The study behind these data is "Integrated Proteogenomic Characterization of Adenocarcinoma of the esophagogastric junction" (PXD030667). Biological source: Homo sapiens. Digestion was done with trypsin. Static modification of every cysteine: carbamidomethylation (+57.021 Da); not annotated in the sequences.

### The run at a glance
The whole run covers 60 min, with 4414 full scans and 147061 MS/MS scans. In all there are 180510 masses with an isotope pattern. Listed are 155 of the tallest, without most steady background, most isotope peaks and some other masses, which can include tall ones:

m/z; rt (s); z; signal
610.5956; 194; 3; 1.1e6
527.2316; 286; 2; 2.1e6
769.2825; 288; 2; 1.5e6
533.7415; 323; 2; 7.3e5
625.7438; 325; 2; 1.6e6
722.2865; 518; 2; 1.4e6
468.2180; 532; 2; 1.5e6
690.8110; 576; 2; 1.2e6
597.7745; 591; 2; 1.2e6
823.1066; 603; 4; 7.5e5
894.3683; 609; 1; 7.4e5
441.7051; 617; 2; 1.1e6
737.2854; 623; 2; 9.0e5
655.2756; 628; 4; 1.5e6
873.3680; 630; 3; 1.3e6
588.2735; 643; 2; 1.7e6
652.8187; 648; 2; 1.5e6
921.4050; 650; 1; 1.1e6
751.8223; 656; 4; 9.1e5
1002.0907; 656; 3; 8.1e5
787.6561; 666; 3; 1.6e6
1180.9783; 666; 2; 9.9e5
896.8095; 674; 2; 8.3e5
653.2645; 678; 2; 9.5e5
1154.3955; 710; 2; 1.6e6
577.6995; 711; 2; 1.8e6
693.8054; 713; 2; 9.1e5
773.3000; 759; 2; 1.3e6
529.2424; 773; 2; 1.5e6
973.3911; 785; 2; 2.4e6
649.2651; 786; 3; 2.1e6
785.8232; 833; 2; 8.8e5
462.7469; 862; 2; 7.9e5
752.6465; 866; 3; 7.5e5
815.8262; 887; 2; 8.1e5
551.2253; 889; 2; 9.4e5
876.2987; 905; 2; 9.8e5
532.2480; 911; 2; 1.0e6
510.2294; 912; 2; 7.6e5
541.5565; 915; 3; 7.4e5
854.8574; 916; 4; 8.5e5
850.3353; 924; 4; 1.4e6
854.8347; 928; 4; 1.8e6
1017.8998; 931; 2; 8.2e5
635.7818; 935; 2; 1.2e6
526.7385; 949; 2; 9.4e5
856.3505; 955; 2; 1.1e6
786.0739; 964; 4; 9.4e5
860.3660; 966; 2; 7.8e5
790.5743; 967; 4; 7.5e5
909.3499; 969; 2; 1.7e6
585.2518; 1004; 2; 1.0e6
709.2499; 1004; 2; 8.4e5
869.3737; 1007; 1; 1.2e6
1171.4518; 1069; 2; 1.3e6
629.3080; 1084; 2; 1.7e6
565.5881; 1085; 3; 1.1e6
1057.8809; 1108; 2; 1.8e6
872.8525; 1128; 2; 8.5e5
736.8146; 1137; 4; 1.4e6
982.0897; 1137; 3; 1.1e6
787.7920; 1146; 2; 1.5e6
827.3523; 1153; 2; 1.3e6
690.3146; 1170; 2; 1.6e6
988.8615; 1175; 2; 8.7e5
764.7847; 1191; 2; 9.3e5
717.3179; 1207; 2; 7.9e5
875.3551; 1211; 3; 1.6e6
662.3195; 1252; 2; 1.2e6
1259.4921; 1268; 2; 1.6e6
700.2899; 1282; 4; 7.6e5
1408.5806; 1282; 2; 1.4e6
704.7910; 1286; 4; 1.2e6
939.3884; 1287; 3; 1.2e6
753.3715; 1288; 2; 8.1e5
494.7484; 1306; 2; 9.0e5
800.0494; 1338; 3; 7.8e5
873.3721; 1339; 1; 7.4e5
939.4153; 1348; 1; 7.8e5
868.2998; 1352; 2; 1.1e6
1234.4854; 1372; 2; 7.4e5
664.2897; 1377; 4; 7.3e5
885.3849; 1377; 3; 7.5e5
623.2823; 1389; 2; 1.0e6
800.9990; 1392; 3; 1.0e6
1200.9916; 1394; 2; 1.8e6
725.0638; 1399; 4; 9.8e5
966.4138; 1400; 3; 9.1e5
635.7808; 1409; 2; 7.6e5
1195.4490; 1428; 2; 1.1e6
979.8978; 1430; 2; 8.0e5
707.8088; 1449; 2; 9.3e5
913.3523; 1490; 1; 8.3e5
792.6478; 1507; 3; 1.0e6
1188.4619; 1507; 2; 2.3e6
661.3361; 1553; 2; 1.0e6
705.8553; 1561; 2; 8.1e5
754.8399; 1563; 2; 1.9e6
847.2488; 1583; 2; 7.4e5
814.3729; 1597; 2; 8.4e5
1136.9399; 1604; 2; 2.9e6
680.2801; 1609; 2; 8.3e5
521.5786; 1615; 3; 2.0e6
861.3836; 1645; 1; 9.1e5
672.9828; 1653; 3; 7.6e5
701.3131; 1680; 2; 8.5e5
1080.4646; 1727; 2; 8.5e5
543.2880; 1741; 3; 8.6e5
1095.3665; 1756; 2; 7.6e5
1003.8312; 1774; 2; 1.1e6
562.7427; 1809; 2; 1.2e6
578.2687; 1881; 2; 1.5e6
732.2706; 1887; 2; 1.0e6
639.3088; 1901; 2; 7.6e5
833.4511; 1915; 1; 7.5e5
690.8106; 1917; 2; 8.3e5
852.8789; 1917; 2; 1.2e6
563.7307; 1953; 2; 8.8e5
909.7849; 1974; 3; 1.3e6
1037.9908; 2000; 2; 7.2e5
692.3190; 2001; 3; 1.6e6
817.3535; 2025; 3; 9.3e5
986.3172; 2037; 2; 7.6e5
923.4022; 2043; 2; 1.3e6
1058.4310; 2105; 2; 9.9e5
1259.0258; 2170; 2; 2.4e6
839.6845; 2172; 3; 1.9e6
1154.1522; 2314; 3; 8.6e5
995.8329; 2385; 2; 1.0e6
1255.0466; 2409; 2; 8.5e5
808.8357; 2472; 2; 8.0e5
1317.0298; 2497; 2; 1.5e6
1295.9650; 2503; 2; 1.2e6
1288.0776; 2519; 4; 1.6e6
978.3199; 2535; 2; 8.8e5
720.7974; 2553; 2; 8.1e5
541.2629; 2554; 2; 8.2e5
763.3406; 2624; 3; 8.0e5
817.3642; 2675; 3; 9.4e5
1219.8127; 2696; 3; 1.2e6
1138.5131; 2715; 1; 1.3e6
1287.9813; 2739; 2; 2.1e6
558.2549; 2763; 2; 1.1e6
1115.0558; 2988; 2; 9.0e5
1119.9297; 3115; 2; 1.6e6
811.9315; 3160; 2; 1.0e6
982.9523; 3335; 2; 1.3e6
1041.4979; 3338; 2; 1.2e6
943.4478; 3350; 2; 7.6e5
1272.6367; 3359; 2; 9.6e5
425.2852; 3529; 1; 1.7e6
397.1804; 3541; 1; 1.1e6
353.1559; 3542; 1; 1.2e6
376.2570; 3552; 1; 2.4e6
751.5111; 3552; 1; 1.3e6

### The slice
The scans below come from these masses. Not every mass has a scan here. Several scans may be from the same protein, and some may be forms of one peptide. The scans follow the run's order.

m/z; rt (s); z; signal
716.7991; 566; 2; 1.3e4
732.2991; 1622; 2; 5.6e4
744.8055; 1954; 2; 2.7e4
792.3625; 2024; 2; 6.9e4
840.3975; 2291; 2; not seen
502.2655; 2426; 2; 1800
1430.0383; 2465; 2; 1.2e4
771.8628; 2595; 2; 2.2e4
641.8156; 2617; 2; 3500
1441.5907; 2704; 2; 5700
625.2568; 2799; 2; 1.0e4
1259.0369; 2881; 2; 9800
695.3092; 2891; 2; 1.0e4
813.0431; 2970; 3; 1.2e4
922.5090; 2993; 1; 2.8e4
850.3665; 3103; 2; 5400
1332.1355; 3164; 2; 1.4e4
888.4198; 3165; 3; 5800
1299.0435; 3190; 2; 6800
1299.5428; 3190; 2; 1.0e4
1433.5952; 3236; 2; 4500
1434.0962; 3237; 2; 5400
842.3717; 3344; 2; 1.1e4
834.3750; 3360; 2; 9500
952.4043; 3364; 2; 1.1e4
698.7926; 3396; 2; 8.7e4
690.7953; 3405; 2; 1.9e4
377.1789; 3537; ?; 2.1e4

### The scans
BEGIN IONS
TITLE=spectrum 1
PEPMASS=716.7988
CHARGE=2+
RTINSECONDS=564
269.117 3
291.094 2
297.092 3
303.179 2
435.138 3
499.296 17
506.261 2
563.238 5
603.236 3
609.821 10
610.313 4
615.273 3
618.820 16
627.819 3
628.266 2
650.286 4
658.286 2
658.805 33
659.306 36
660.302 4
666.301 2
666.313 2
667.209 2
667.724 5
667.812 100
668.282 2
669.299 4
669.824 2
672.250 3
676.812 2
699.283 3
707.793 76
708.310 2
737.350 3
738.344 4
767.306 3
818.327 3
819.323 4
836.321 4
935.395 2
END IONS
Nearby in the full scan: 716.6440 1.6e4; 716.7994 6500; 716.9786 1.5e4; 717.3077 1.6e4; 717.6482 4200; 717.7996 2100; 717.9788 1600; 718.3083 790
Fragment assignments: 499.296 [y4], 666.301 [y5 +S[+79.9663]], 767.306 [b6], 435.138 [b3-H2O], 563.238 [b4-H2O], 836.321 [b7-H3PO4], 667.812 [prec-H3PO4++], 707.793 [prec-H2O++]
Hits:
- ERS[+79.9663]KDAS[+79.9663]PINR: low, 60%
- something else: low, 40%
Protein: Serine/threonine-protein kinase PRP4 homolog (PRP4K, Q13523), if the peptide is right

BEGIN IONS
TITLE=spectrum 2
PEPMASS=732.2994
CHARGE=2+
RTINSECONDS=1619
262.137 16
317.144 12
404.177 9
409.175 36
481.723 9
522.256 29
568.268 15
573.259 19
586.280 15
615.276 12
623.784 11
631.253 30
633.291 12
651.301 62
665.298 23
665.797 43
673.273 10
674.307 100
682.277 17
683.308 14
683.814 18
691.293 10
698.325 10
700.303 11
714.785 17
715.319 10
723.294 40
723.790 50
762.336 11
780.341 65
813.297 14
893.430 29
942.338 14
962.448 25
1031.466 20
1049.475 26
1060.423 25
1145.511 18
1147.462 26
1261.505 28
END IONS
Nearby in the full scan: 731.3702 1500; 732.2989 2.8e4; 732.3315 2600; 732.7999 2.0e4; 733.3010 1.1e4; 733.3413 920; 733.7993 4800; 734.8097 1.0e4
Fragment assignments: 262.137 [y2 +DK], 409.175 [y3 +M[+15.9949]], 522.256 [y4 +I], 651.301 [y5 +E], 780.341 [y6 +E], 893.430 [y7 +L], 1060.423 [y8 +S[+79.9663]], 1147.462 [y9 +S], 1261.505 [y10 +N], 631.253 [y10++], 317.144 [b3 +TTN], 404.177 [b4 +S], 813.297 [b7 +S[+79.9663]LE], 942.338 [b8 +E], 633.291 [y5-H2O], 762.336 [y6-H2O], 962.448 [y8-H3PO4], 481.723 [y8-H3PO4++], 1049.475 [y9-H3PO4], 673.273 [y11-NH3++], 586.280 [b6-H3PO4], 715.319 [b7-H3PO4], 683.308 [prec-H3PO4++], 700.303 [prec-CH4SO++], 723.294 [prec-H2O++], 723.790 [prec-NH3++], 683.814 [prec-H3PO4++ M+1]
Hits:
- TTNSS[+79.9663]LEEIM[+15.9949]DK: very high, 99%
Protein: Intermembrane lipid transfer protein VPS13C (VPS13C, Q709C8)

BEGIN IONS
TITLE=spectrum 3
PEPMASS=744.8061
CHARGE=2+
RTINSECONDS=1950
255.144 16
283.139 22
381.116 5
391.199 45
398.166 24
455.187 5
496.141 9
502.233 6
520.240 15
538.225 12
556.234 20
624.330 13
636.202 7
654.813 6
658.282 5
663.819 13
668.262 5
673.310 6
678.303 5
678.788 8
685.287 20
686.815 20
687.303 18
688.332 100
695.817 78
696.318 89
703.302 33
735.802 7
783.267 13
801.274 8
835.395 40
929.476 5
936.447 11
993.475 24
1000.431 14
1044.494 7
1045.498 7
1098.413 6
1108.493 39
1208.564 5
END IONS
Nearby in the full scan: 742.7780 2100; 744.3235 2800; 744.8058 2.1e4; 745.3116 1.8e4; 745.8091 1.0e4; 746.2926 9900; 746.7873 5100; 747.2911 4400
Fragment assignments: 391.199 [y3 +PM[+15.9949]K], 520.240 [y4 +E], 688.332 [y6 +PA], 835.395 [y7 +F], 936.447 [y8 +T], 993.475 [y9 +G], 1108.493 [y10 +N[+0.9840]], 381.116 [b3 +NS[+79.9663]V], 496.141 [b4 +N[+0.9840]], 801.274 [b7 +GTF], 1098.413 [b10 +PAE], 502.233 [y4-H2O], 624.330 [y6-CH4SO], 1044.494 [y10-CH4SO], 678.788 [y12-H2O++], 283.139 [b3-H3PO4], 398.166 [b4-H3PO4], 455.187 [b5-H3PO4], 556.234 [b6-H3PO4], 636.202 [b6-H2O], 703.302 [b7-H3PO4], 783.267 [b7-H2O], 1000.431 [b10-H3PO4], 695.817 [prec-H3PO4++], 735.802 [prec-H2O++], 696.318 [prec-H3PO4++ M+1], 1045.498 [y10-CH4SO M+1]
Hits:
- NS[+79.9663]VN[+0.9840]GTFPAEPM[+15.9949]K: high, 90%
Protein: B-lymphocyte antigen CD20 (MS4A1, P11836)

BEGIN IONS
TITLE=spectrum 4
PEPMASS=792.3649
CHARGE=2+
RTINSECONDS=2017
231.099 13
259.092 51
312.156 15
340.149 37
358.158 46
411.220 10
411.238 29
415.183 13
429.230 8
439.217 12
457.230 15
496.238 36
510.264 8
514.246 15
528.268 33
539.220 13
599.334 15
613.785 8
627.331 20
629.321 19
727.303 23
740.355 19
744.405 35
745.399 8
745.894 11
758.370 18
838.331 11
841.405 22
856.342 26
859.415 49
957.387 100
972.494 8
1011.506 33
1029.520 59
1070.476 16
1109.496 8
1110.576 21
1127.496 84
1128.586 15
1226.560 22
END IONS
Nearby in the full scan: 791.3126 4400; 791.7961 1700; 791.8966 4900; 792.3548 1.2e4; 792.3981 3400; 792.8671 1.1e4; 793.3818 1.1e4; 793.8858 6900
Fragment assignments: 539.220 [y4], 727.303 [y6 +TS], 856.342 [y7 +E], 957.387 [y8 +T], 1070.476 [y9 +L], 1127.496 [y10 +G], 1226.560 [y11 +V], 613.785 [y11++], 259.092 [b2 +EE], 358.158 [b3 +V], 457.230 [b4 +V], 514.246 [b5 +G], 627.331 [b6 +L], 528.268 [y5-H3PO4], 629.321 [y6-H3PO4], 758.370 [y7-H3PO4], 838.331 [y7-H2O], 859.415 [y8-H3PO4], 972.494 [y9-H3PO4], 1029.520 [y10-H3PO4], 1109.496 [y10-H2O], 1128.586 [y11-H3PO4], 340.149 [b3-H2O], 439.217 [b4-H2O], 496.238 [b5-H2O], 231.099 [a2], 429.230 [a4], 599.334 [a6]
Hits:
- EEVVGLTETSS[+79.9663]QPK: high, 90%
- EEVVGLTETS[+79.9663]SQPK: very low, 10%
Protein: B-lymphocyte antigen CD20 (MS4A1, P11836)

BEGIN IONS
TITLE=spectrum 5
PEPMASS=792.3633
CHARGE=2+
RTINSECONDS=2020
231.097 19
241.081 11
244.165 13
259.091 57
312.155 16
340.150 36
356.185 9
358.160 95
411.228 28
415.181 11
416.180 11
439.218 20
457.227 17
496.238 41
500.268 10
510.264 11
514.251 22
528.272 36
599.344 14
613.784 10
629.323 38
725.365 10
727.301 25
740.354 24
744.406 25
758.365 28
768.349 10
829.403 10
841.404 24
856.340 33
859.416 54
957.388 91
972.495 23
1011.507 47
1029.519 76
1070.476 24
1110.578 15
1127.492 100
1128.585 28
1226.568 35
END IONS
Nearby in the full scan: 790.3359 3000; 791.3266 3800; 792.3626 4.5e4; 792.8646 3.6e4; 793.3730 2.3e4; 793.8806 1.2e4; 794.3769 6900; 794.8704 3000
Same precursor as scan 4 and at about the same time. The peaks in common include that scan's b5, y6, y7, y8, y9, y10, y11 and y11++.
Fragment assignments: 244.165 [y2 +PK], 727.301 [y6], 856.340 [y7 +E], 957.388 [y8 +T], 1070.476 [y9 +L], 1127.492 [y10 +G], 1226.568 [y11 +V], 613.784 [y11++], 259.091 [b2 +EE], 358.160 [b3 +V], 457.227 [b4 +V], 514.251 [b5 +G], 528.272 [y5-H3PO4], 629.323 [y6-H3PO4], 758.365 [y7-H3PO4], 859.416 [y8-H3PO4], 972.495 [y9-H3PO4], 1029.519 [y10-H3PO4], 1128.585 [y11-H3PO4], 241.081 [b2-H2O], 340.150 [b3-H2O], 439.218 [b4-H2O], 496.238 [b5-H2O], 231.097 [a2]
Hits:
- EEVVGLTETSS[+79.9663]QPK: low, 60%
- EEVVGLTETS[+79.9663]SQPK: very low, 35%
Protein: B-lymphocyte antigen CD20 (MS4A1, P11836)

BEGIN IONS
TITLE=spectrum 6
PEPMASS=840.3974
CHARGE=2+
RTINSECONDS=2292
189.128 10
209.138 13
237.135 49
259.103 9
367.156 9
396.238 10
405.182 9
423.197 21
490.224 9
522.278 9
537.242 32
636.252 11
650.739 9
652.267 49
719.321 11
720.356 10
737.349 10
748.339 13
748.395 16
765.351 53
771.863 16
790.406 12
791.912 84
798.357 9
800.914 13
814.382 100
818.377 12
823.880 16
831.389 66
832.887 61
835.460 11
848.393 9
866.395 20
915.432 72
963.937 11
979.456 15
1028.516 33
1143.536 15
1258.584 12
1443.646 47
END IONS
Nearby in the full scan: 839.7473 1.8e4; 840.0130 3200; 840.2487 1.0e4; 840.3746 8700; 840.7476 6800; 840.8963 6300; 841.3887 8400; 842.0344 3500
Fragment assignments: 814.382 [y6], 915.432 [y7 +T], 1028.516 [y8 +I], 1143.536 [y9 +D], 1443.646 [y12 +ADN], 771.863 [y13++ +V], 237.135 [b2 +HV], 423.197 [b4 +AD], 537.242 [b5 +N], 652.267 [b6 +D], 765.351 [b7 +I], 866.395 [b8 +T], 405.182 [b4-H2O], 848.393 [b8-H2O], 209.138 [a2], 831.389 [prec-H2O++]
Hits:
- HVADNDITPY[+79.9663]LVSR: very high, 99%
Protein: Serine/threonine-protein kinase PRP4 homolog (PRP4K, Q13523)

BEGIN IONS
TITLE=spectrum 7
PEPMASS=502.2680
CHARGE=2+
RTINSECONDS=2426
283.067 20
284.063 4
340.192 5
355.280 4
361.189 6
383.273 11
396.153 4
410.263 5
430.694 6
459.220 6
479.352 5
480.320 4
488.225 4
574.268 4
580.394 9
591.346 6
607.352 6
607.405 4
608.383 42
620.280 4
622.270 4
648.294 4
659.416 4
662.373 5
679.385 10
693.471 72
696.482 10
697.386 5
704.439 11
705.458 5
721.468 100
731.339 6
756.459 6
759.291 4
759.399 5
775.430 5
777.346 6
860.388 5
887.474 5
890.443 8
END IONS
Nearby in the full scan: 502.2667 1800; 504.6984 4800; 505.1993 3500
Fragment assignments: 283.067 [y2 +PS[+79.9663]], 396.153 [y3 +L], 890.443 [y7], 383.273 [b3 +LLR], 608.383 [b5 +PQ], 721.468 [b6 +L], 679.385 [y6-H3PO4], 340.192 [y6-H3PO4++], 704.439 [b6-NH3], 355.280 [a3], 693.471 [a6]
Hits:
- LLRPQLPS[+79.9663]: very high, 99%
Protein: Intermembrane lipid transfer protein VPS13C (VPS13C, Q709C8)

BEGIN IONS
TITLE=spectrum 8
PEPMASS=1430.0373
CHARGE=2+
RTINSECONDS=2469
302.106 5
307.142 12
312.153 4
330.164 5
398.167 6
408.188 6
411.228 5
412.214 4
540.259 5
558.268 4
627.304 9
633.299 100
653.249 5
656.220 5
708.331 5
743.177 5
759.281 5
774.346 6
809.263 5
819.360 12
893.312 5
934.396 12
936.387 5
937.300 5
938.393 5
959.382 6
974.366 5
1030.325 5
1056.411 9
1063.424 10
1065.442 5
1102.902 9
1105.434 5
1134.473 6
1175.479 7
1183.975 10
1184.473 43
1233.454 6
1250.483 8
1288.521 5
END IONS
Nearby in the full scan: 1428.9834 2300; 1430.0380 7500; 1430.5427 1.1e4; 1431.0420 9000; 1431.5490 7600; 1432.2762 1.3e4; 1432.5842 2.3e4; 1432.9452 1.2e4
Fragment assignments: 307.142 [y2 +CK], 408.188 [y3 +T], 633.299 [y5 +PQ], 819.360 [y7 +GE], 934.396 [y8 +D], 1063.424 [y9 +E], 1134.473 [y10 +A], 330.164 [b3 +LDT], 558.268 [b5 +VE], 774.346 [b7 +SE], 312.153 [b3-H2O], 540.259 [b5-H2O], 627.304 [b6-H2O]
Hits:
- LDTVESES[+79.9663]DDEYFDAEDGEPQTCK: low, 40%
- LDTVESESDDEY[+79.9663]FDAEDGEPQTCK: low, 40%
- LDTVES[+79.9663]ESDDEYFDAEDGEPQTCK: very low, 5%
Protein: Intermembrane lipid transfer protein VPS13C (VPS13C, Q709C8)

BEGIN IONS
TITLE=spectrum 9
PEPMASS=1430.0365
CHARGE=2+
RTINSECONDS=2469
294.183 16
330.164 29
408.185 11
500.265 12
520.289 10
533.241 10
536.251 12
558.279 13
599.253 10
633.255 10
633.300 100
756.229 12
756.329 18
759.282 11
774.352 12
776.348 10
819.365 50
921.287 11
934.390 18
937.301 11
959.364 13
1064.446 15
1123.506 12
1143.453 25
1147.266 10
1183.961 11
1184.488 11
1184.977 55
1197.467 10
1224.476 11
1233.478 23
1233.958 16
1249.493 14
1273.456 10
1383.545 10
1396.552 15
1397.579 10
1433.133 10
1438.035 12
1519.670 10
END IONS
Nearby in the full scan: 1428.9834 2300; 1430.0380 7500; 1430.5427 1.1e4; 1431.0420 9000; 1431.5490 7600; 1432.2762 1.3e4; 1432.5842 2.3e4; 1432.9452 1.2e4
Fragment assignments: 408.185 [y3 +TCK], 536.251 [y4 +Q], 633.300 [y5 +P], 819.365 [y7 +GE], 934.390 [y8 +D], 1249.493 [y11 +DAE], 1396.552 [y12 +F], 330.164 [b3 +LDT], 558.279 [b5 +VE], 774.352 [b7 +SE], 756.329 [b7-H2O]
Hits:
- LDTVESES[+79.9663]DDEYFDAEDGEPQTCK: low, 55%
- LDTVES[+79.9663]ESDDEYFDAEDGEPQTCK: very low, 25%
- something else: very low, 20%
Protein: Intermembrane lipid transfer protein VPS13C (VPS13C, Q709C8)

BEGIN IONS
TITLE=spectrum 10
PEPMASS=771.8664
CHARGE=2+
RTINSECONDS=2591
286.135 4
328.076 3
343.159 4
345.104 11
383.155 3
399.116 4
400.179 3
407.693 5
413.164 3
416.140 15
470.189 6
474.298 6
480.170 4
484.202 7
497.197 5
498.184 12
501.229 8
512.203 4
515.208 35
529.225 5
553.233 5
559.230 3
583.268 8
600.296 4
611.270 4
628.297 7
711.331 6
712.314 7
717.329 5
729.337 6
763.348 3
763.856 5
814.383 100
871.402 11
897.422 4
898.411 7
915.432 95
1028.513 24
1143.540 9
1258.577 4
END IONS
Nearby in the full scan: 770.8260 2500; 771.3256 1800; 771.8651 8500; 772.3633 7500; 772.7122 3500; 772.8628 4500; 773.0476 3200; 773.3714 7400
Compared with scan 6, this peptide measures about 137.06 Da lighter. The peaks in common include that scan's y6, y7, y8 and y9. Moved by the same mass: that scan's b4 to 286.135 (b3 here), b5 to 400.179 (b4 here), b6 to 515.208 (b5 here), b7 to 628.297 (b6 here), b8 to 729.337 (b7 here).
Fragment assignments: 474.298 [y4], 717.329 [y5 +Y[+79.9663]], 814.383 [y6 +P], 407.693 [y6++], 915.432 [y7 +T], 1028.513 [y8 +I], 1143.540 [y9 +D], 286.135 [b3 +VAD], 400.179 [b4 +N], 515.208 [b5 +D], 628.297 [b6 +I], 729.337 [b7 +T], 897.422 [y7-H2O], 898.411 [y7-NH3], 383.155 [b4-NH3], 497.197 [b5-H2O], 498.184 [b5-NH3], 611.270 [b6-NH3], 711.331 [b7-H2O], 712.314 [b7-NH3], 600.296 [a6], 763.348 [prec-NH3++], 343.159 [int. NDI], 345.104 [int. DND], 416.140 [int. ADND], 763.856 [prec-NH3++ M+1]
Hits:
- VADNDITPY[+79.9663]LVSR: very high, 99%
Protein: Serine/threonine-protein kinase PRP4 homolog (PRP4K, Q13523)

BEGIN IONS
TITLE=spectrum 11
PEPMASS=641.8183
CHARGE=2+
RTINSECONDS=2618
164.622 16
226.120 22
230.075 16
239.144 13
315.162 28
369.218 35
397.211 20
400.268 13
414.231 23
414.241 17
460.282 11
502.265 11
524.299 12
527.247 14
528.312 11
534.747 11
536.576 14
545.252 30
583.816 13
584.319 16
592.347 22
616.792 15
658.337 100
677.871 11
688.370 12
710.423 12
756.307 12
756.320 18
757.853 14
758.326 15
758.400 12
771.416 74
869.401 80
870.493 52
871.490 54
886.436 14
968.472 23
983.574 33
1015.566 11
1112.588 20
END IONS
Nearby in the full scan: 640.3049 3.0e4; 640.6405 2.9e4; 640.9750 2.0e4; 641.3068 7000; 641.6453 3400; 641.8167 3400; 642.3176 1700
Fragment assignments: 756.320 [y6], 869.401 [y7 +L], 968.472 [y8 +V], 315.162 [b3 +SNI], 414.231 [b4 +V], 545.252 [y5-H3PO4], 658.337 [y6-H3PO4], 771.416 [y7-H3PO4], 870.493 [y8-H3PO4], 983.574 [y9-H3PO4], 397.211 [b4-NH3], 871.490 [y8-H3PO4 M+1]
Hits:
- SNIVLLS[+79.9663]AEEK: very high, 99%
Protein: B-lymphocyte antigen CD20 (MS4A1, P11836)

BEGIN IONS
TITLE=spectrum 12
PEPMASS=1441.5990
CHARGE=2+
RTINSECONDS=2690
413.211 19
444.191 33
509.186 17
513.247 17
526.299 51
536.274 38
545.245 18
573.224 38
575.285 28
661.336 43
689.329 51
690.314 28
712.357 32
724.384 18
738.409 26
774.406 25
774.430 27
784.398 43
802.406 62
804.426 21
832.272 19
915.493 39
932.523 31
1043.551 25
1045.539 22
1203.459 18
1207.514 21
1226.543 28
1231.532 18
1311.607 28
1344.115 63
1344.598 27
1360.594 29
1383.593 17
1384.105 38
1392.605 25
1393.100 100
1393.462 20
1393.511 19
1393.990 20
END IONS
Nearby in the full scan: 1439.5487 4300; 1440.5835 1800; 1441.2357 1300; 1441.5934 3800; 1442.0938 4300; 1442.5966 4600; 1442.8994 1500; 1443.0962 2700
Fragment assignments: 413.211 [y3 +HEK], 526.299 [y4 +I], 712.357 [y6 +GE], 689.329 [b7], 802.406 [b8 +I], 915.493 [b9 +L], 1043.551 [b10 +Q], 738.409 [b8-CH4SO], 784.398 [b8-H2O], 661.336 [a7], 1392.605 [prec-H3PO4++]
Hits:
- VQSGM[+15.9949]GLILQGYES[+79.9663]GS[+79.9663]EEEGEIHEK: low, 45%
- VQSGM[+15.9949]GLILQGY[+79.9663]ESGS[+79.9663]EEEGEIHEK: very low, 35%
- VQSGM[+15.9949]GLILQGY[+79.9663]ES[+79.9663]GSEEEGEIHEK: very low, 10%
Protein: Serine/threonine-protein kinase PRP4 homolog (PRP4K, Q13523)

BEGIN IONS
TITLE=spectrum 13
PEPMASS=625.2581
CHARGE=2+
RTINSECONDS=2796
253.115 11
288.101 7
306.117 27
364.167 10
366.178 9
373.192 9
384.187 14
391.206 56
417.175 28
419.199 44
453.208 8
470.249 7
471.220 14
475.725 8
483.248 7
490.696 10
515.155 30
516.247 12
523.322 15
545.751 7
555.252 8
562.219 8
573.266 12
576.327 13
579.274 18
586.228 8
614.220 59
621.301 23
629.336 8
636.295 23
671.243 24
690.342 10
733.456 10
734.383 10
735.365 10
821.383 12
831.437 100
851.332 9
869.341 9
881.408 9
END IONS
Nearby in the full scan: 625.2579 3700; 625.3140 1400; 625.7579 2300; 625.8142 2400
Fragment assignments: 253.115 [y2 +SF], 579.274 [y5 +PTQ], 636.295 [y6 +G], 735.365 [y7 +V], 515.155 [b4], 614.220 [b5 +V], 671.243 [b6 +G], 869.341 [b8 +PT], 417.175 [b4-H3PO4], 516.247 [b5-H3PO4], 573.266 [b6-H3PO4], 851.332 [b8-H2O], 586.228 [a5], 384.187 [int. GPTQ]
Hits:
- M[+15.9949]S[+79.9663]SLVGPTQSF: low, 50%
- M[+15.9949]SS[+79.9663]LVGPTQSF: low, 45%
Protein: B-lymphocyte antigen CD20 (MS4A1, P11836)

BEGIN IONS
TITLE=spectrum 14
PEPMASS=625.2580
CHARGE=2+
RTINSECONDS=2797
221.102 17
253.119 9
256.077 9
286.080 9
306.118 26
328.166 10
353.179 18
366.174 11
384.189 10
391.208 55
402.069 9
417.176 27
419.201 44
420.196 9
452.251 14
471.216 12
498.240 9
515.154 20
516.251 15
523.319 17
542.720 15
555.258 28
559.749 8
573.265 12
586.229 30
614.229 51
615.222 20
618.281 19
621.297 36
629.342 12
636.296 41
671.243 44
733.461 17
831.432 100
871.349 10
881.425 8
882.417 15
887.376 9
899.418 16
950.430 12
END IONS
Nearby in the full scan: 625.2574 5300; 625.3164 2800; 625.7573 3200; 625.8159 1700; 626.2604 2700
Fragment assignments: 253.119 [y2 +SF], 636.296 [y6], 402.069 [b3 +M[+15.9949]SS[+79.9663]], 515.154 [b4 +L], 614.229 [b5 +V], 671.243 [b6 +G], 618.281 [y6-H2O], 831.432 [y8-NH3], 417.176 [b4-H3PO4], 516.251 [b5-H3PO4], 573.265 [b6-H3PO4], 899.418 [b9-H3PO4], 586.229 [a5], 384.189 [int. GPTQ]
Hits:
- M[+15.9949]SS[+79.9663]LVGPTQSF: low, 55%
- M[+15.9949]S[+79.9663]SLVGPTQSF: low, 45%
Protein: B-lymphocyte antigen CD20 (MS4A1, P11836)

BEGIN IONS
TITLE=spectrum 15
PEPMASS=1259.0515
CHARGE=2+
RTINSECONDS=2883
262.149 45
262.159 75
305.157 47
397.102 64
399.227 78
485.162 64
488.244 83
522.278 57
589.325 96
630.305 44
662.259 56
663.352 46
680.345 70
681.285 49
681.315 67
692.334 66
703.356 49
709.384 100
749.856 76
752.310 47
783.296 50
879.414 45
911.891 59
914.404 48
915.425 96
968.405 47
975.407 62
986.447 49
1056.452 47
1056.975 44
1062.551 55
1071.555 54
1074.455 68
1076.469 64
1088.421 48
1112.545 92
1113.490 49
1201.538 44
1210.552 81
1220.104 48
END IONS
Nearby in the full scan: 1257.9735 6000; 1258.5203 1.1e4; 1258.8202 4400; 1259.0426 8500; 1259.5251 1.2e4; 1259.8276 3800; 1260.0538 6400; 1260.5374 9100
Fragment assignments: 262.149 [y2 +SR], 915.425 [y7], 975.407 [b9], 1074.455 [b10 +V], 1113.490 [y20-H2O++], 662.259 [b6-H2O], 1056.452 [b10-H2O]
Hits:
- LCDFGSASHVADNDIT[+79.9663]PYLVSR: very low, 25%
- LCDFGSASHVADNDITPY[+79.9663]LVSR: very low, 25%
- something else: low, 50%
Protein: Serine/threonine-protein kinase PRP4 homolog (PRP4K, Q13523), if the peptide is right

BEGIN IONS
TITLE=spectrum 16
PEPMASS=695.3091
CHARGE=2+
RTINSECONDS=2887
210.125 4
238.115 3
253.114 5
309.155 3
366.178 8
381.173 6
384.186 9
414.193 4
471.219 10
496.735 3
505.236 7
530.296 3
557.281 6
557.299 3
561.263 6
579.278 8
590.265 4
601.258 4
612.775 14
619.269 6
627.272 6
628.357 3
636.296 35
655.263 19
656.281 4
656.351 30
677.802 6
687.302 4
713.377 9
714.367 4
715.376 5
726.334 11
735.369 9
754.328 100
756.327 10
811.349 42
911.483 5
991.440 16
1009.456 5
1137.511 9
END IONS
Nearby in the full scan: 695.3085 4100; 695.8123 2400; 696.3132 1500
Fragment assignments: 253.114 [y2 +SF], 381.173 [y3 +Q], 579.278 [y5 +PT], 636.296 [y6 +G], 735.369 [y7 +V], 655.263 [b5], 754.328 [b6 +V], 811.349 [b7 +G], 1009.456 [b9 +PT], 505.236 [b9++], 1137.511 [b10 +Q], 612.775 [b11++ +S], 561.263 [y5-H2O], 619.269 [y6-NH3], 557.281 [b5-H3PO4], 656.351 [b6-H3PO4], 713.377 [b7-H3PO4], 911.483 [b9-H3PO4], 991.440 [b9-H2O], 627.272 [a5], 726.334 [a6], 384.186 [int. GPTQ]
Hits:
- RMS[+79.9663]SLVGPTQSF: low, 60%
- RMSS[+79.9663]LVGPTQSF: very low, 35%
Protein: B-lymphocyte antigen CD20 (MS4A1, P11836)

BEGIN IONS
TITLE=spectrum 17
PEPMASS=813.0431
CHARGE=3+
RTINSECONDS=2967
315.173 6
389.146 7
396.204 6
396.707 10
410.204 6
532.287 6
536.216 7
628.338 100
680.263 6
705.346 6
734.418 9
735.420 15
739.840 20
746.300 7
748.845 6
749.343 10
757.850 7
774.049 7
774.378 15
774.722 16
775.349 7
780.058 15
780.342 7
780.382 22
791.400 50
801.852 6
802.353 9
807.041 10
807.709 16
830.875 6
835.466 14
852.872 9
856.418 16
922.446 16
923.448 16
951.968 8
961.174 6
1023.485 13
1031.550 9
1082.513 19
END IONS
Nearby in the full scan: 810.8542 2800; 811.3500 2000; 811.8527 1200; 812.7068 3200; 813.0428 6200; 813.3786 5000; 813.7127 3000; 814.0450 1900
Fragment assignments: 734.418 [y6], 835.466 [y7 +T], 532.287 [y9++ +DI], 1082.513 [y20++], 389.146 [b3 +LCD], 536.216 [b4 +F], 680.263 [b6 +GS], 801.852 [b15++], 791.400 [y14-H2O++], 807.041 [prec-H2O+++], 802.353 [b15++ M+1]
Hits:
- LCDFGSASHVADNDITPYLVSR: high, 90%
Protein: Serine/threonine-protein kinase PRP4 homolog (PRP4K, Q13523)

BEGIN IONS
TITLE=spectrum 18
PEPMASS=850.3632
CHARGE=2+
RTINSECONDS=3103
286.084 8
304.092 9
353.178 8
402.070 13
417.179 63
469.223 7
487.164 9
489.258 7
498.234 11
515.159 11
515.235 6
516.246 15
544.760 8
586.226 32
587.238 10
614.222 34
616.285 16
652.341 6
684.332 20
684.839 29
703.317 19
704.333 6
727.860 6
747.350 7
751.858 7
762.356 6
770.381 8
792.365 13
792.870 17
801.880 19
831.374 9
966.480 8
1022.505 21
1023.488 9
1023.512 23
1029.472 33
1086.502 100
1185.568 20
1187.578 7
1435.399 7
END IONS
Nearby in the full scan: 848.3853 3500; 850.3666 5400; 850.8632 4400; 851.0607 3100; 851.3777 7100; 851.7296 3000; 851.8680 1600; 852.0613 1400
Fragment assignments: 469.223 [y3 +FM[+15.9949]R], 616.285 [y4 +F], 703.317 [y5 +S], 831.374 [y6 +Q], 1029.472 [y8 +PT], 515.235 [y8++], 1086.502 [y9 +G], 1185.568 [y10 +V], 402.070 [b3 +M[+15.9949]SS[+79.9663]], 515.159 [b4 +L], 614.222 [b5 +V], 1022.505 [y9-CH4SO], 684.332 [y12-H3PO4++], 727.860 [y13-H3PO4++], 304.092 [b3-H3PO4], 417.179 [b4-H3PO4], 516.246 [b5-H3PO4], 586.226 [a5], 684.839 [y12-H3PO4++ M+1], 1023.512 [y9-CH4SO M+1]
Hits:
- M[+15.9949]SS[+79.9663]LVGPTQSFFM[+15.9949]R: moderate, 70%
- M[+15.9949]S[+79.9663]SLVGPTQSFFM[+15.9949]R: very low, 30%
Protein: B-lymphocyte antigen CD20 (MS4A1, P11836)

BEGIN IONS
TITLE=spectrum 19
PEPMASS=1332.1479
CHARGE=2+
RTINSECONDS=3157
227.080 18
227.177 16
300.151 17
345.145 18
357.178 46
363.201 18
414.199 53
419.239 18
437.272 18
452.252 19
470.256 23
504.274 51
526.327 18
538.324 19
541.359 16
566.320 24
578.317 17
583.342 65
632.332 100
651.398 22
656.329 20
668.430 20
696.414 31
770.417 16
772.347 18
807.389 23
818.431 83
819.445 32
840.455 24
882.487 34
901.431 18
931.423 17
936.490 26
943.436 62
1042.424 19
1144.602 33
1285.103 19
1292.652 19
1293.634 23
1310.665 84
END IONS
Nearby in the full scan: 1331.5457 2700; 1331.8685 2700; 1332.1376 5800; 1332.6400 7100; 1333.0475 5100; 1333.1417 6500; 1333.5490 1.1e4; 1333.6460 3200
Fragment assignments: 504.274 [y4], 632.332 [y5 +Q], 818.431 [y7 +SV], 227.177 [b2 +IL], 583.342 [b5 +LEN], 882.487 [b8 +LGE], 1310.665 [y12-H3PO4], 566.320 [b5-NH3], 936.490 [b9-NH3], 300.151 [int. LGE], 470.256 [int. LLEN]
Hits:
- ILLENLGEASSQPS[+79.9663]PTQSVQETVR: high, 90%
Protein: Intermembrane lipid transfer protein VPS13C (VPS13C, Q709C8)

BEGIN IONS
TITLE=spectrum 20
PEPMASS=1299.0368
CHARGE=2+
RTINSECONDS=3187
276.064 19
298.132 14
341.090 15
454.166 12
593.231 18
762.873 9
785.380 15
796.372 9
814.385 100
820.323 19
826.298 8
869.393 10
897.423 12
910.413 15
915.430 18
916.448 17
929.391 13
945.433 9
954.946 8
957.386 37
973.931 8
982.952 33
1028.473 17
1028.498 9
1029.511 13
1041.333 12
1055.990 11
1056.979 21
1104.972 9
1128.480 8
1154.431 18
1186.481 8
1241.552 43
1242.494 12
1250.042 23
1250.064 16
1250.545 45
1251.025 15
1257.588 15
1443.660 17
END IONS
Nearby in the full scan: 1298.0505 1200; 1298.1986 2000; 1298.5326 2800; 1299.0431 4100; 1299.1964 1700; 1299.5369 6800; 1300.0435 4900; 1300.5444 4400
Compared with scan 6, the neutral mass is about 917.28 Da heavier. Shared peaks include that scan's y6, y7, y8 and y12. Shifted by that mass: that scan's b2 to 1154.431 (b10 here).
Fragment assignments: 814.385 [y6], 915.430 [y7 +T], 1028.498 [y8 +I], 1257.588 [y10 +ND], 1443.660 [y12 +AD], 1104.972 [y19++], 1242.494 [y21++ +CD], 593.231 [b5], 1154.431 [b10], 796.372 [y6-H2O], 897.423 [y7-H2O], 910.413 [y16-H3PO4++], 1055.990 [y19-H3PO4++], 820.323 [b8-H3PO4], 957.386 [b9-H3PO4], 1250.064 [prec-H3PO4++], 276.064 [int. CD], 341.090 [int. PY[+79.9663]]
Hits:
- LCDFGSAS[+79.9663]HVADNDITPY[+79.9663]LVSR: high, 90%
- LCDFGS[+79.9663]ASHVADNDITPY[+79.9663]LVSR: very low, 5%
Protein: Serine/threonine-protein kinase PRP4 homolog (PRP4K, Q13523)

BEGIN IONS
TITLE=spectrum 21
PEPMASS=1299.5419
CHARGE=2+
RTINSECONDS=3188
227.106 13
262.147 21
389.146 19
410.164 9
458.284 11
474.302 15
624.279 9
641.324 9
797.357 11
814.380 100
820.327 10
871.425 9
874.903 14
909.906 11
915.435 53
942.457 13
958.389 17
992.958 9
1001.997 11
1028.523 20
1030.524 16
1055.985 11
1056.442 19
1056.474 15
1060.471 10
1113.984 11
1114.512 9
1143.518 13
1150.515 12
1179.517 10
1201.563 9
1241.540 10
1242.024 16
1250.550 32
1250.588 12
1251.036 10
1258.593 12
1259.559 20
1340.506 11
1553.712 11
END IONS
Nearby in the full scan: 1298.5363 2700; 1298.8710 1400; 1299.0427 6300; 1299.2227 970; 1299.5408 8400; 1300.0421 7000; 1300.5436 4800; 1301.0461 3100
Fragment assignments: 262.147 [y2 +SR], 474.302 [y4 +LV], 814.380 [y6 +PY[+79.9663]], 915.435 [y7 +T], 1028.523 [y8 +I], 389.146 [b3 +LCD], 1340.506 [b12], 797.357 [y6-NH3], 874.903 [y15-H3PO4++], 1055.985 [y19-H3PO4++], 820.327 [b8-H3PO4], 1056.442 [b10-H3PO4]
Hits:
- LCDFGSAS[+79.9663]HVADNDITPY[+79.9663]LVSR as its M+1 isotope: moderate, 65%
- LCDFGSAS[+79.9663]HVADN[+0.9840]DITPY[+79.9663]LVSR: very low, 20%
- something else: very low, 15%
Protein: Serine/threonine-protein kinase PRP4 homolog (PRP4K, Q13523)

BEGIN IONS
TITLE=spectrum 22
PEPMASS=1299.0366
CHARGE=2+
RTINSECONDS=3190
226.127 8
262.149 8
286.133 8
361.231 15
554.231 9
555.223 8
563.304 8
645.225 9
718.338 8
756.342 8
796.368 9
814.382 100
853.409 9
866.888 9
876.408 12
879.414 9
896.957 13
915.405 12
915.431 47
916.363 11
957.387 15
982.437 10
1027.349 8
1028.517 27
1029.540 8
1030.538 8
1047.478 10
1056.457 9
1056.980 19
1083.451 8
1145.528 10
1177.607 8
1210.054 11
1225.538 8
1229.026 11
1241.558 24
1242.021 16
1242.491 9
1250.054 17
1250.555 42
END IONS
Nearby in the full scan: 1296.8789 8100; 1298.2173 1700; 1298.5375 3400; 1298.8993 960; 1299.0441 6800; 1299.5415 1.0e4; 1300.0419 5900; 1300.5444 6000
Same precursor as scan 20 and at about the same time. Shared peaks include that scan's y6, y7, y8 and y21++.
Fragment assignments: 262.149 [y2 +SR], 814.382 [y6], 915.431 [y7 +T], 1028.517 [y8 +I], 1242.491 [y21++], 796.368 [y6-H2O], 982.437 [y18-H3PO4++], 957.387 [b9-H3PO4], 1056.457 [b10-H3PO4], 1250.054 [prec-H3PO4++], 555.223 [int. ITPY[+79.9663]], 1250.555 [prec-H3PO4++ M+1]
Hits:
- LCDFGSAS[+79.9663]HVADNDITPY[+79.9663]LVSR: low, 55%
- LCDFGS[+79.9663]ASHVADNDITPY[+79.9663]LVSR: very low, 35%
Protein: Serine/threonine-protein kinase PRP4 homolog (PRP4K, Q13523)

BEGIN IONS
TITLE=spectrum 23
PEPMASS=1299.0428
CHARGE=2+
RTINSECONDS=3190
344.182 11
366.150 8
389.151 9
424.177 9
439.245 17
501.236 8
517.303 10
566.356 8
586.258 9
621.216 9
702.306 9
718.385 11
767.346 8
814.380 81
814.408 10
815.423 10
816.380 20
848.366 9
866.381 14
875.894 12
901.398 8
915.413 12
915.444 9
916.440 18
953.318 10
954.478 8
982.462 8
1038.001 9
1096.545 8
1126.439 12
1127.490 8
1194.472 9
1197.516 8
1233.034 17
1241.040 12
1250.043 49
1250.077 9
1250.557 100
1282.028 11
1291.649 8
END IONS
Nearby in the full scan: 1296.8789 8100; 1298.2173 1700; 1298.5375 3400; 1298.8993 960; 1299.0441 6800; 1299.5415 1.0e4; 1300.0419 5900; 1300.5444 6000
Fragment assignments: 814.380 [y6], 915.444 [y7 +T], 389.151 [b3 +LCD], 982.462 [y18-H3PO4++], 1127.490 [b11-H3PO4], 1250.043 [prec-H3PO4++]
Hits:
- LCDFGSAS[+79.9663]HVADNDITPY[+79.9663]LVSR: very low, 25%
- LCDFGS[+79.9663]ASHVADNDITPY[+79.9663]LVSR: very low, 15%
- LCDFGSAS[+79.9663]HVADNDITPYLVS[+79.9663]R: very low, 10%
- LCDFGS[+79.9663]ASHVADNDITPYLVS[+79.9663]R: very low, 5%
- something else: low, 45%
Protein: Serine/threonine-protein kinase PRP4 homolog (PRP4K, Q13523), if the peptide is right

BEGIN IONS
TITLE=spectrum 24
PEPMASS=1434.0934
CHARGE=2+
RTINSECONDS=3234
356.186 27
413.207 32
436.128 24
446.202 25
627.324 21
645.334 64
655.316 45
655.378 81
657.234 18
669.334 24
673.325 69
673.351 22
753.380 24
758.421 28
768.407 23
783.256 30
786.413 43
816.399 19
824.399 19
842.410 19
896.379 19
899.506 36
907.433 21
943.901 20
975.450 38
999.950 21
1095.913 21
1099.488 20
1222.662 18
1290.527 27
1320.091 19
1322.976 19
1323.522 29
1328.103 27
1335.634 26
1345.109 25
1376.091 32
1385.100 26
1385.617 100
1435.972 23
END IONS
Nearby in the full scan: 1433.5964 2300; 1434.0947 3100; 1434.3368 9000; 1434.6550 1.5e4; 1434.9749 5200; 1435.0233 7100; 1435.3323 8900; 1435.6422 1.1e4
Fragment assignments: 413.207 [y3 +HEK], 1099.488 [y9], 1323.522 [y11 +GS[+79.9663]], 673.325 [b7], 786.413 [b8 +I], 899.506 [b9 +L], 655.316 [b7-H2O], 768.407 [b8-H2O], 645.334 [a7], 758.421 [a8]
Hits:
- VQSGMGLILQGYES[+79.9663]GS[+79.9663]EEEGEIHEK as its M+1 isotope: low, 55%
- VQSGMGLILQGY[+79.9663]ESGS[+79.9663]EEEGEIHEK as its M+1 isotope: very low, 20%
- VQSGMGLILQGY[+79.9663]ES[+79.9663]GSEEEGEIHEK as its M+1 isotope: very low, 5%
- something else: very low, 20%
Protein: Serine/threonine-protein kinase PRP4 homolog (PRP4K, Q13523)

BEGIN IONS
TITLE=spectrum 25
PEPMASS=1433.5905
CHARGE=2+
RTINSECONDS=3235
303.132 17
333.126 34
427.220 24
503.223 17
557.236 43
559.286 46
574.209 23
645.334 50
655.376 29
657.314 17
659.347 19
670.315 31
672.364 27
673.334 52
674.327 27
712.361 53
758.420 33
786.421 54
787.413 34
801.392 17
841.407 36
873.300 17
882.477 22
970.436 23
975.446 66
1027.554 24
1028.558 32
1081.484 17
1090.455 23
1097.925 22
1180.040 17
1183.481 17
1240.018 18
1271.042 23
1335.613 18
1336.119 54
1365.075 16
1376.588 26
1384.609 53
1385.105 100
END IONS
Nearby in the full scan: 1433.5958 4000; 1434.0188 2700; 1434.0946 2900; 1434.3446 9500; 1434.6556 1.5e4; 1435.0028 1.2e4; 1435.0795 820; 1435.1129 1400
Fragment assignments: 712.361 [y6], 841.407 [y7 +E], 970.436 [y8 +E], 503.223 [b5], 673.334 [b7 +GL], 786.421 [b8 +I], 1027.554 [b10 +LQ], 1081.484 [y9-H2O], 1271.042 [y23-H3PO4++], 882.477 [b9-NH3], 645.334 [a7], 758.420 [a8], 1384.609 [prec-H3PO4++], 1385.105 [prec-H3PO4++ M+1]
Hits:
- VQSGMGLILQGYES[+79.9663]GS[+79.9663]EEEGEIHEK: low, 40%
- VQSGMGLILQGY[+79.9663]ESGS[+79.9663]EEEGEIHEK: very low, 30%
- VQSGMGLILQGY[+79.9663]ES[+79.9663]GSEEEGEIHEK: very low, 15%
Protein: Serine/threonine-protein kinase PRP4 homolog (PRP4K, Q13523)

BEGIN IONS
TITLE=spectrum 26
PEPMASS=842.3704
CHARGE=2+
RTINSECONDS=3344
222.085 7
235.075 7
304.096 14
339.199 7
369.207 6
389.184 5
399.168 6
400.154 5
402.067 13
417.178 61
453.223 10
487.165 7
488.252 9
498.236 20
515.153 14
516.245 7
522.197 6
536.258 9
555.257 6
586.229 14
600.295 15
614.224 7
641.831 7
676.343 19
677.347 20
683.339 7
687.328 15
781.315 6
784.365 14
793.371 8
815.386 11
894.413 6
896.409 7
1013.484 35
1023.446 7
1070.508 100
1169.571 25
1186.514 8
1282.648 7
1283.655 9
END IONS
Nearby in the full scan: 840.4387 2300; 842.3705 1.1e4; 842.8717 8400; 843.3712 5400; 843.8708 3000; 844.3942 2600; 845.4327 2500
Fragment assignments: 453.223 [y3 +FMR], 600.295 [y4 +F], 687.328 [y5 +S], 815.386 [y6 +Q], 1013.484 [y8 +PT], 1070.508 [y9 +G], 1169.571 [y10 +V], 1282.648 [y11 +L], 641.831 [y11++], 235.075 [b2 +M[+15.9949]S], 402.067 [b3 +S[+79.9663]], 515.153 [b4 +L], 614.224 [b5 +V], 498.236 [y8-H2O++], 676.343 [y12-H3PO4++], 304.096 [b3-H3PO4], 417.178 [b4-H3PO4], 516.245 [b5-H3PO4], 586.229 [a5], 793.371 [prec-H3PO4++], 1283.655 [y11 M+1]
Hits:
- M[+15.9949]SS[+79.9663]LVGPTQSFFMR: very high, 98%
Protein: B-lymphocyte antigen CD20 (MS4A1, P11836)

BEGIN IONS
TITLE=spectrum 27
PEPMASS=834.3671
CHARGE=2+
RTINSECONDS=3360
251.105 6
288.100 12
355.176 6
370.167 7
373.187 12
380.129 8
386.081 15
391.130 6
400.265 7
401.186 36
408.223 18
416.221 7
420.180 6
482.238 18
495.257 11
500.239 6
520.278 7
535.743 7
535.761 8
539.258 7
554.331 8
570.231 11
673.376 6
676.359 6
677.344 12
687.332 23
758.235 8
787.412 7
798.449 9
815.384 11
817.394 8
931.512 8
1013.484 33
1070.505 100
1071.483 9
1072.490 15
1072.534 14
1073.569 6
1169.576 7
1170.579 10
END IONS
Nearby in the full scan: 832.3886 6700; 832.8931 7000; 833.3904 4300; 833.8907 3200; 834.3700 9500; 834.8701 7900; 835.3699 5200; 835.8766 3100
Compared with scan 26, this peptide measures about 16.01 Da lighter. Recurring here: that scan's y5, y6, y8, y9 and y10.
Fragment assignments: 687.332 [y5], 815.384 [y6 +Q], 1013.484 [y8 +PT], 1070.505 [y9 +G], 535.761 [y9++], 1169.576 [y10 +V], 386.081 [b3 +MSS[+79.9663]], 288.100 [b3-H3PO4], 401.186 [b4-H3PO4], 1170.579 [y10 M+1]
Hits:
- MSS[+79.9663]LVGPTQSFFMR: low, 60%
- MS[+79.9663]SLVGPTQSFFMR: very low, 30%
Protein: B-lymphocyte antigen CD20 (MS4A1, P11836)

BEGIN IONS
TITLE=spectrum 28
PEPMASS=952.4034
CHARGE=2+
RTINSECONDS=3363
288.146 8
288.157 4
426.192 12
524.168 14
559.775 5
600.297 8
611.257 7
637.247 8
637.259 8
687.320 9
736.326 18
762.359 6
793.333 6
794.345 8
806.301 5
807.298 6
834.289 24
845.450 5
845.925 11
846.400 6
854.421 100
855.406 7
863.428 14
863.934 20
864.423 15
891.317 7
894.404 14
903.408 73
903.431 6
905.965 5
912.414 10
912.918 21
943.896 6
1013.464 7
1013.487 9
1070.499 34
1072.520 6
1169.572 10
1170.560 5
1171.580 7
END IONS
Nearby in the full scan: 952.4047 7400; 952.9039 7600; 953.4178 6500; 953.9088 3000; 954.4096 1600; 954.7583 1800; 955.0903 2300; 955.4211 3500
Compared with scan 26, the neutral mass is about 220.07 Da heavier. Shared peaks include that scan's y4, y5, y8, y9 and y10. Moved by the same mass: that scan's b5 to 834.289 (b6 here).
Fragment assignments: 600.297 [y4], 687.320 [y5 +S], 1013.487 [y8 +PTQ], 1070.499 [y9 +G], 1169.572 [y10 +V], 288.146 [b2 +RM], 834.289 [b6], 891.317 [b7 +G], 524.168 [b4-H3PO4], 637.247 [b5-H3PO4], 736.326 [b6-H3PO4], 793.333 [b7-H3PO4], 806.301 [a6], 903.408 [prec-H3PO4++], 943.896 [prec-NH3++]
Hits:
- RMS[+79.9663]S[+79.9663]LVGPTQSFFMR: very high, 99%
Protein: B-lymphocyte antigen CD20 (MS4A1, P11836)

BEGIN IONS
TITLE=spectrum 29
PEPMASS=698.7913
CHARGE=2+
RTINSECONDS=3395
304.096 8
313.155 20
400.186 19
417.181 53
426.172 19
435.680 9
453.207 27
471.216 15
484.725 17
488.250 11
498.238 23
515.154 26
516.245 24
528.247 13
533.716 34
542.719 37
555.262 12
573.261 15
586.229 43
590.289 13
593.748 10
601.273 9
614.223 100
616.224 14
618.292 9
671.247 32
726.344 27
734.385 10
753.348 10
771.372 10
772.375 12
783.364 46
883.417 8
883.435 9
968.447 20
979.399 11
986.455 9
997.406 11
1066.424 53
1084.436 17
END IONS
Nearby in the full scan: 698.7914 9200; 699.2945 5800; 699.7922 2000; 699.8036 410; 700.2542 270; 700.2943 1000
Relative to scan 26, the neutral mass is about 287.16 Da lighter. Recurring here: that scan's b4 and b5. Shifted by that mass: that scan's y9 to 783.364 (y7 here).
Fragment assignments: 313.155 [y2 +FF], 400.186 [y3 +S], 528.247 [y4 +Q], 726.344 [y6 +PT], 783.364 [y7 +G], 515.154 [b4], 614.223 [b5 +V], 671.247 [b6 +G], 997.406 [b9 +PTQ], 1084.436 [b10 +S], 304.096 [b3-H3PO4], 417.181 [b4-H3PO4], 516.245 [b5-H3PO4], 573.261 [b6-H3PO4], 771.372 [b8-H3PO4], 979.399 [b9-H2O], 986.455 [b10-H3PO4], 1066.424 [b10-H2O], 586.229 [a5]
Hits:
- M[+15.9949]SS[+79.9663]LVGPTQSFF: low, 60%
- M[+15.9949]S[+79.9663]SLVGPTQSFF: low, 40%
Protein: B-lymphocyte antigen CD20 (MS4A1, P11836)

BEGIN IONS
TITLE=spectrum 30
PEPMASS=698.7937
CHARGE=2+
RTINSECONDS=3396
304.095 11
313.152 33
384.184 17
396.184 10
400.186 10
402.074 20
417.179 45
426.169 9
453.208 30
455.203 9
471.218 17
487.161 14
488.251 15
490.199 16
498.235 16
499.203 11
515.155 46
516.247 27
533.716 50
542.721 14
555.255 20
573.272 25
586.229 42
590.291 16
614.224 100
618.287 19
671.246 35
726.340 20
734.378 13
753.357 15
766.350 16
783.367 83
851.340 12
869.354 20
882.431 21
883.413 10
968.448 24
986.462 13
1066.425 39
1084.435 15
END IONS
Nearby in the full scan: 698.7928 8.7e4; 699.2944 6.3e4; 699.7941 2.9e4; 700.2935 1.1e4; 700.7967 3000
Relative to scan 26, the neutral mass is about 287.15 Da lighter. Shared peaks include that scan's b3, b4 and b5. Shifted by that mass: scan 26's y8 to 726.340 (y6 here), y9 to 783.367 (y7 here), y10 to 882.431 (y8 here).
Fragment assignments: 313.152 [y2 +FF], 400.186 [y3 +S], 726.340 [y6 +PTQ], 783.367 [y7 +G], 882.431 [y8 +V], 402.074 [b3 +M[+15.9949]S[+79.9663]S], 515.155 [b4 +L], 614.224 [b5 +V], 671.246 [b6 +G], 869.354 [b8 +PT], 1084.435 [b10 +QS], 304.095 [b3-H3PO4], 417.179 [b4-H3PO4], 516.247 [b5-H3PO4], 573.272 [b6-H3PO4], 851.340 [b8-H2O], 986.462 [b10-H3PO4], 1066.425 [b10-H2O], 487.161 [a4], 586.229 [a5], 384.184 [int. GPTQ]
Hits:
- M[+15.9949]S[+79.9663]SLVGPTQSFF: low, 55%
- M[+15.9949]SS[+79.9663]LVGPTQSFF: low, 40%
Protein: B-lymphocyte antigen CD20 (MS4A1, P11836)

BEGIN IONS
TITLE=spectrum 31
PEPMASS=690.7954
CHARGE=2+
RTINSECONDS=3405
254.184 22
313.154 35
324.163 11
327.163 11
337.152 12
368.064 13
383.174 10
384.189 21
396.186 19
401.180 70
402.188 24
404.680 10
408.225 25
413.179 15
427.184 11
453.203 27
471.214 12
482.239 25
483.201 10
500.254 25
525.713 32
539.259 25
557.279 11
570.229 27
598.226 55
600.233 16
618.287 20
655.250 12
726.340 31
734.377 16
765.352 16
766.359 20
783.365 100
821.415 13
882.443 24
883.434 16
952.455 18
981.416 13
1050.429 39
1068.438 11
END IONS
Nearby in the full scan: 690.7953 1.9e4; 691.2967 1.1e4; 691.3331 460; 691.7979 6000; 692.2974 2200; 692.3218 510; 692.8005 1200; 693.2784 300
Fragment assignments: 313.154 [y2 +FF], 726.340 [y6], 783.365 [y7 +G], 882.443 [y8 +V], 598.226 [b5], 655.250 [b6 +G], 981.416 [b9 +PTQ], 1068.438 [b10 +S], 765.352 [y7-H2O], 368.064 [b3-H2O], 401.180 [b4-H3PO4], 500.254 [b5-H3PO4], 557.279 [b6-H3PO4], 883.434 [b9-H3PO4], 1050.429 [b10-H2O], 327.163 [int. PTQ], 384.189 [int. GPTQ]
Hits:
- MS[+79.9663]SLVGPTQSFF: low, 45%
- MSS[+79.9663]LVGPTQSFF: low, 45%
Protein: B-lymphocyte antigen CD20 (MS4A1, P11836)

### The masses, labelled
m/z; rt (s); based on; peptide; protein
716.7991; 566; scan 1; ERS[+79.9663]KDAS[+79.9663]PINR (uncertain); PRP4K, if the peptide is right
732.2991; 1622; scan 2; TTNSS[+79.9663]LEEIM[+15.9949]DK; VPS13C
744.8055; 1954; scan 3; NS[+79.9663]VN[+0.9840]GTFPAEPM[+15.9949]K; MS4A1
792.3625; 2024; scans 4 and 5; EEVVGLTETSS[+79.9663]QPK (site uncertain); MS4A1
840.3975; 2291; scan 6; HVADNDITPY[+79.9663]LVSR; PRP4K
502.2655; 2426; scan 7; LLRPQLPS[+79.9663]; VPS13C
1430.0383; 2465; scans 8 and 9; LDTVESES[+79.9663]DDEYFDAEDGEPQTCK (site uncertain); VPS13C
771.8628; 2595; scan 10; VADNDITPY[+79.9663]LVSR; PRP4K
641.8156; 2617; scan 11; SNIVLLS[+79.9663]AEEK; MS4A1
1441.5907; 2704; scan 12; VQSGM[+15.9949]GLILQGYES[+79.9663]GS[+79.9663]EEEGEIHEK (site uncertain); PRP4K
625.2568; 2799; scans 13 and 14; M[+15.9949]SS[+79.9663]LVGPTQSF (site uncertain); MS4A1
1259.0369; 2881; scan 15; LCDFGSASHVADNDIT[+79.9663]PYLVSR (only a guess); PRP4K, if the peptide is right
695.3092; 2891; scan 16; RMS[+79.9663]SLVGPTQSF (site uncertain); MS4A1
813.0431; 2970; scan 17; LCDFGSASHVADNDITPYLVSR; PRP4K
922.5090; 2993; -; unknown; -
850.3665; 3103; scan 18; M[+15.9949]SS[+79.9663]LVGPTQSFFM[+15.9949]R (site uncertain); MS4A1
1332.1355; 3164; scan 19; ILLENLGEASSQPS[+79.9663]PTQSVQETVR; VPS13C
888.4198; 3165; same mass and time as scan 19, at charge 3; ILLENLGEASSQPS[+79.9663]PTQSVQETVR; VPS13C
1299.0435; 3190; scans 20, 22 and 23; LCDFGSAS[+79.9663]HVADNDITPY[+79.9663]LVSR (site uncertain); PRP4K
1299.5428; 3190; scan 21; LCDFGSAS[+79.9663]HVADNDITPY[+79.9663]LVSR as its M+1 isotope (uncertain); PRP4K
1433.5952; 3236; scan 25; VQSGMGLILQGYES[+79.9663]GS[+79.9663]EEEGEIHEK (site uncertain); PRP4K
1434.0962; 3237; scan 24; VQSGMGLILQGYES[+79.9663]GS[+79.9663]EEEGEIHEK as its M+1 isotope (site uncertain); PRP4K
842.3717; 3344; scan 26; M[+15.9949]SS[+79.9663]LVGPTQSFFMR; MS4A1
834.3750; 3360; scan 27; MSS[+79.9663]LVGPTQSFFMR (site uncertain); MS4A1
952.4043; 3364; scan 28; RMS[+79.9663]S[+79.9663]LVGPTQSFFMR; MS4A1
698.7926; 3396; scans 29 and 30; M[+15.9949]SS[+79.9663]LVGPTQSFF (site uncertain); MS4A1
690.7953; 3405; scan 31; MS[+79.9663]SLVGPTQSFF (site uncertain); MS4A1
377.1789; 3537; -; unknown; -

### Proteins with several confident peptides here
- Scans 2, 7, 8, 9 and 19: 4 peptides of Intermembrane lipid transfer protein VPS13C (VPS13C, Q709C8). These scans cover residues 733-744, 867-890, 1881-1904 and 3746-3753 of its 3753 residues.
- Scans 3, 4, 5, 11, 13, 14, 16, 18, 26, 27, 28, 29, 30 and 31: 8 peptides of B-lymphocyte antigen CD20 (MS4A1, P11836). These scans cover residues 6-18, 33-47, 225-235 and 244-257 of its 297 residues.
- Scans 6, 10, 12, 17, 20, 21, 22, 24 and 25: 4 peptides of Serine/threonine-protein kinase PRP4 homolog (PRP4K, Q13523). These scans cover residues 129-153 and 832-853 of its 1007 residues. Scans 1, 15 and 23 may belong here too.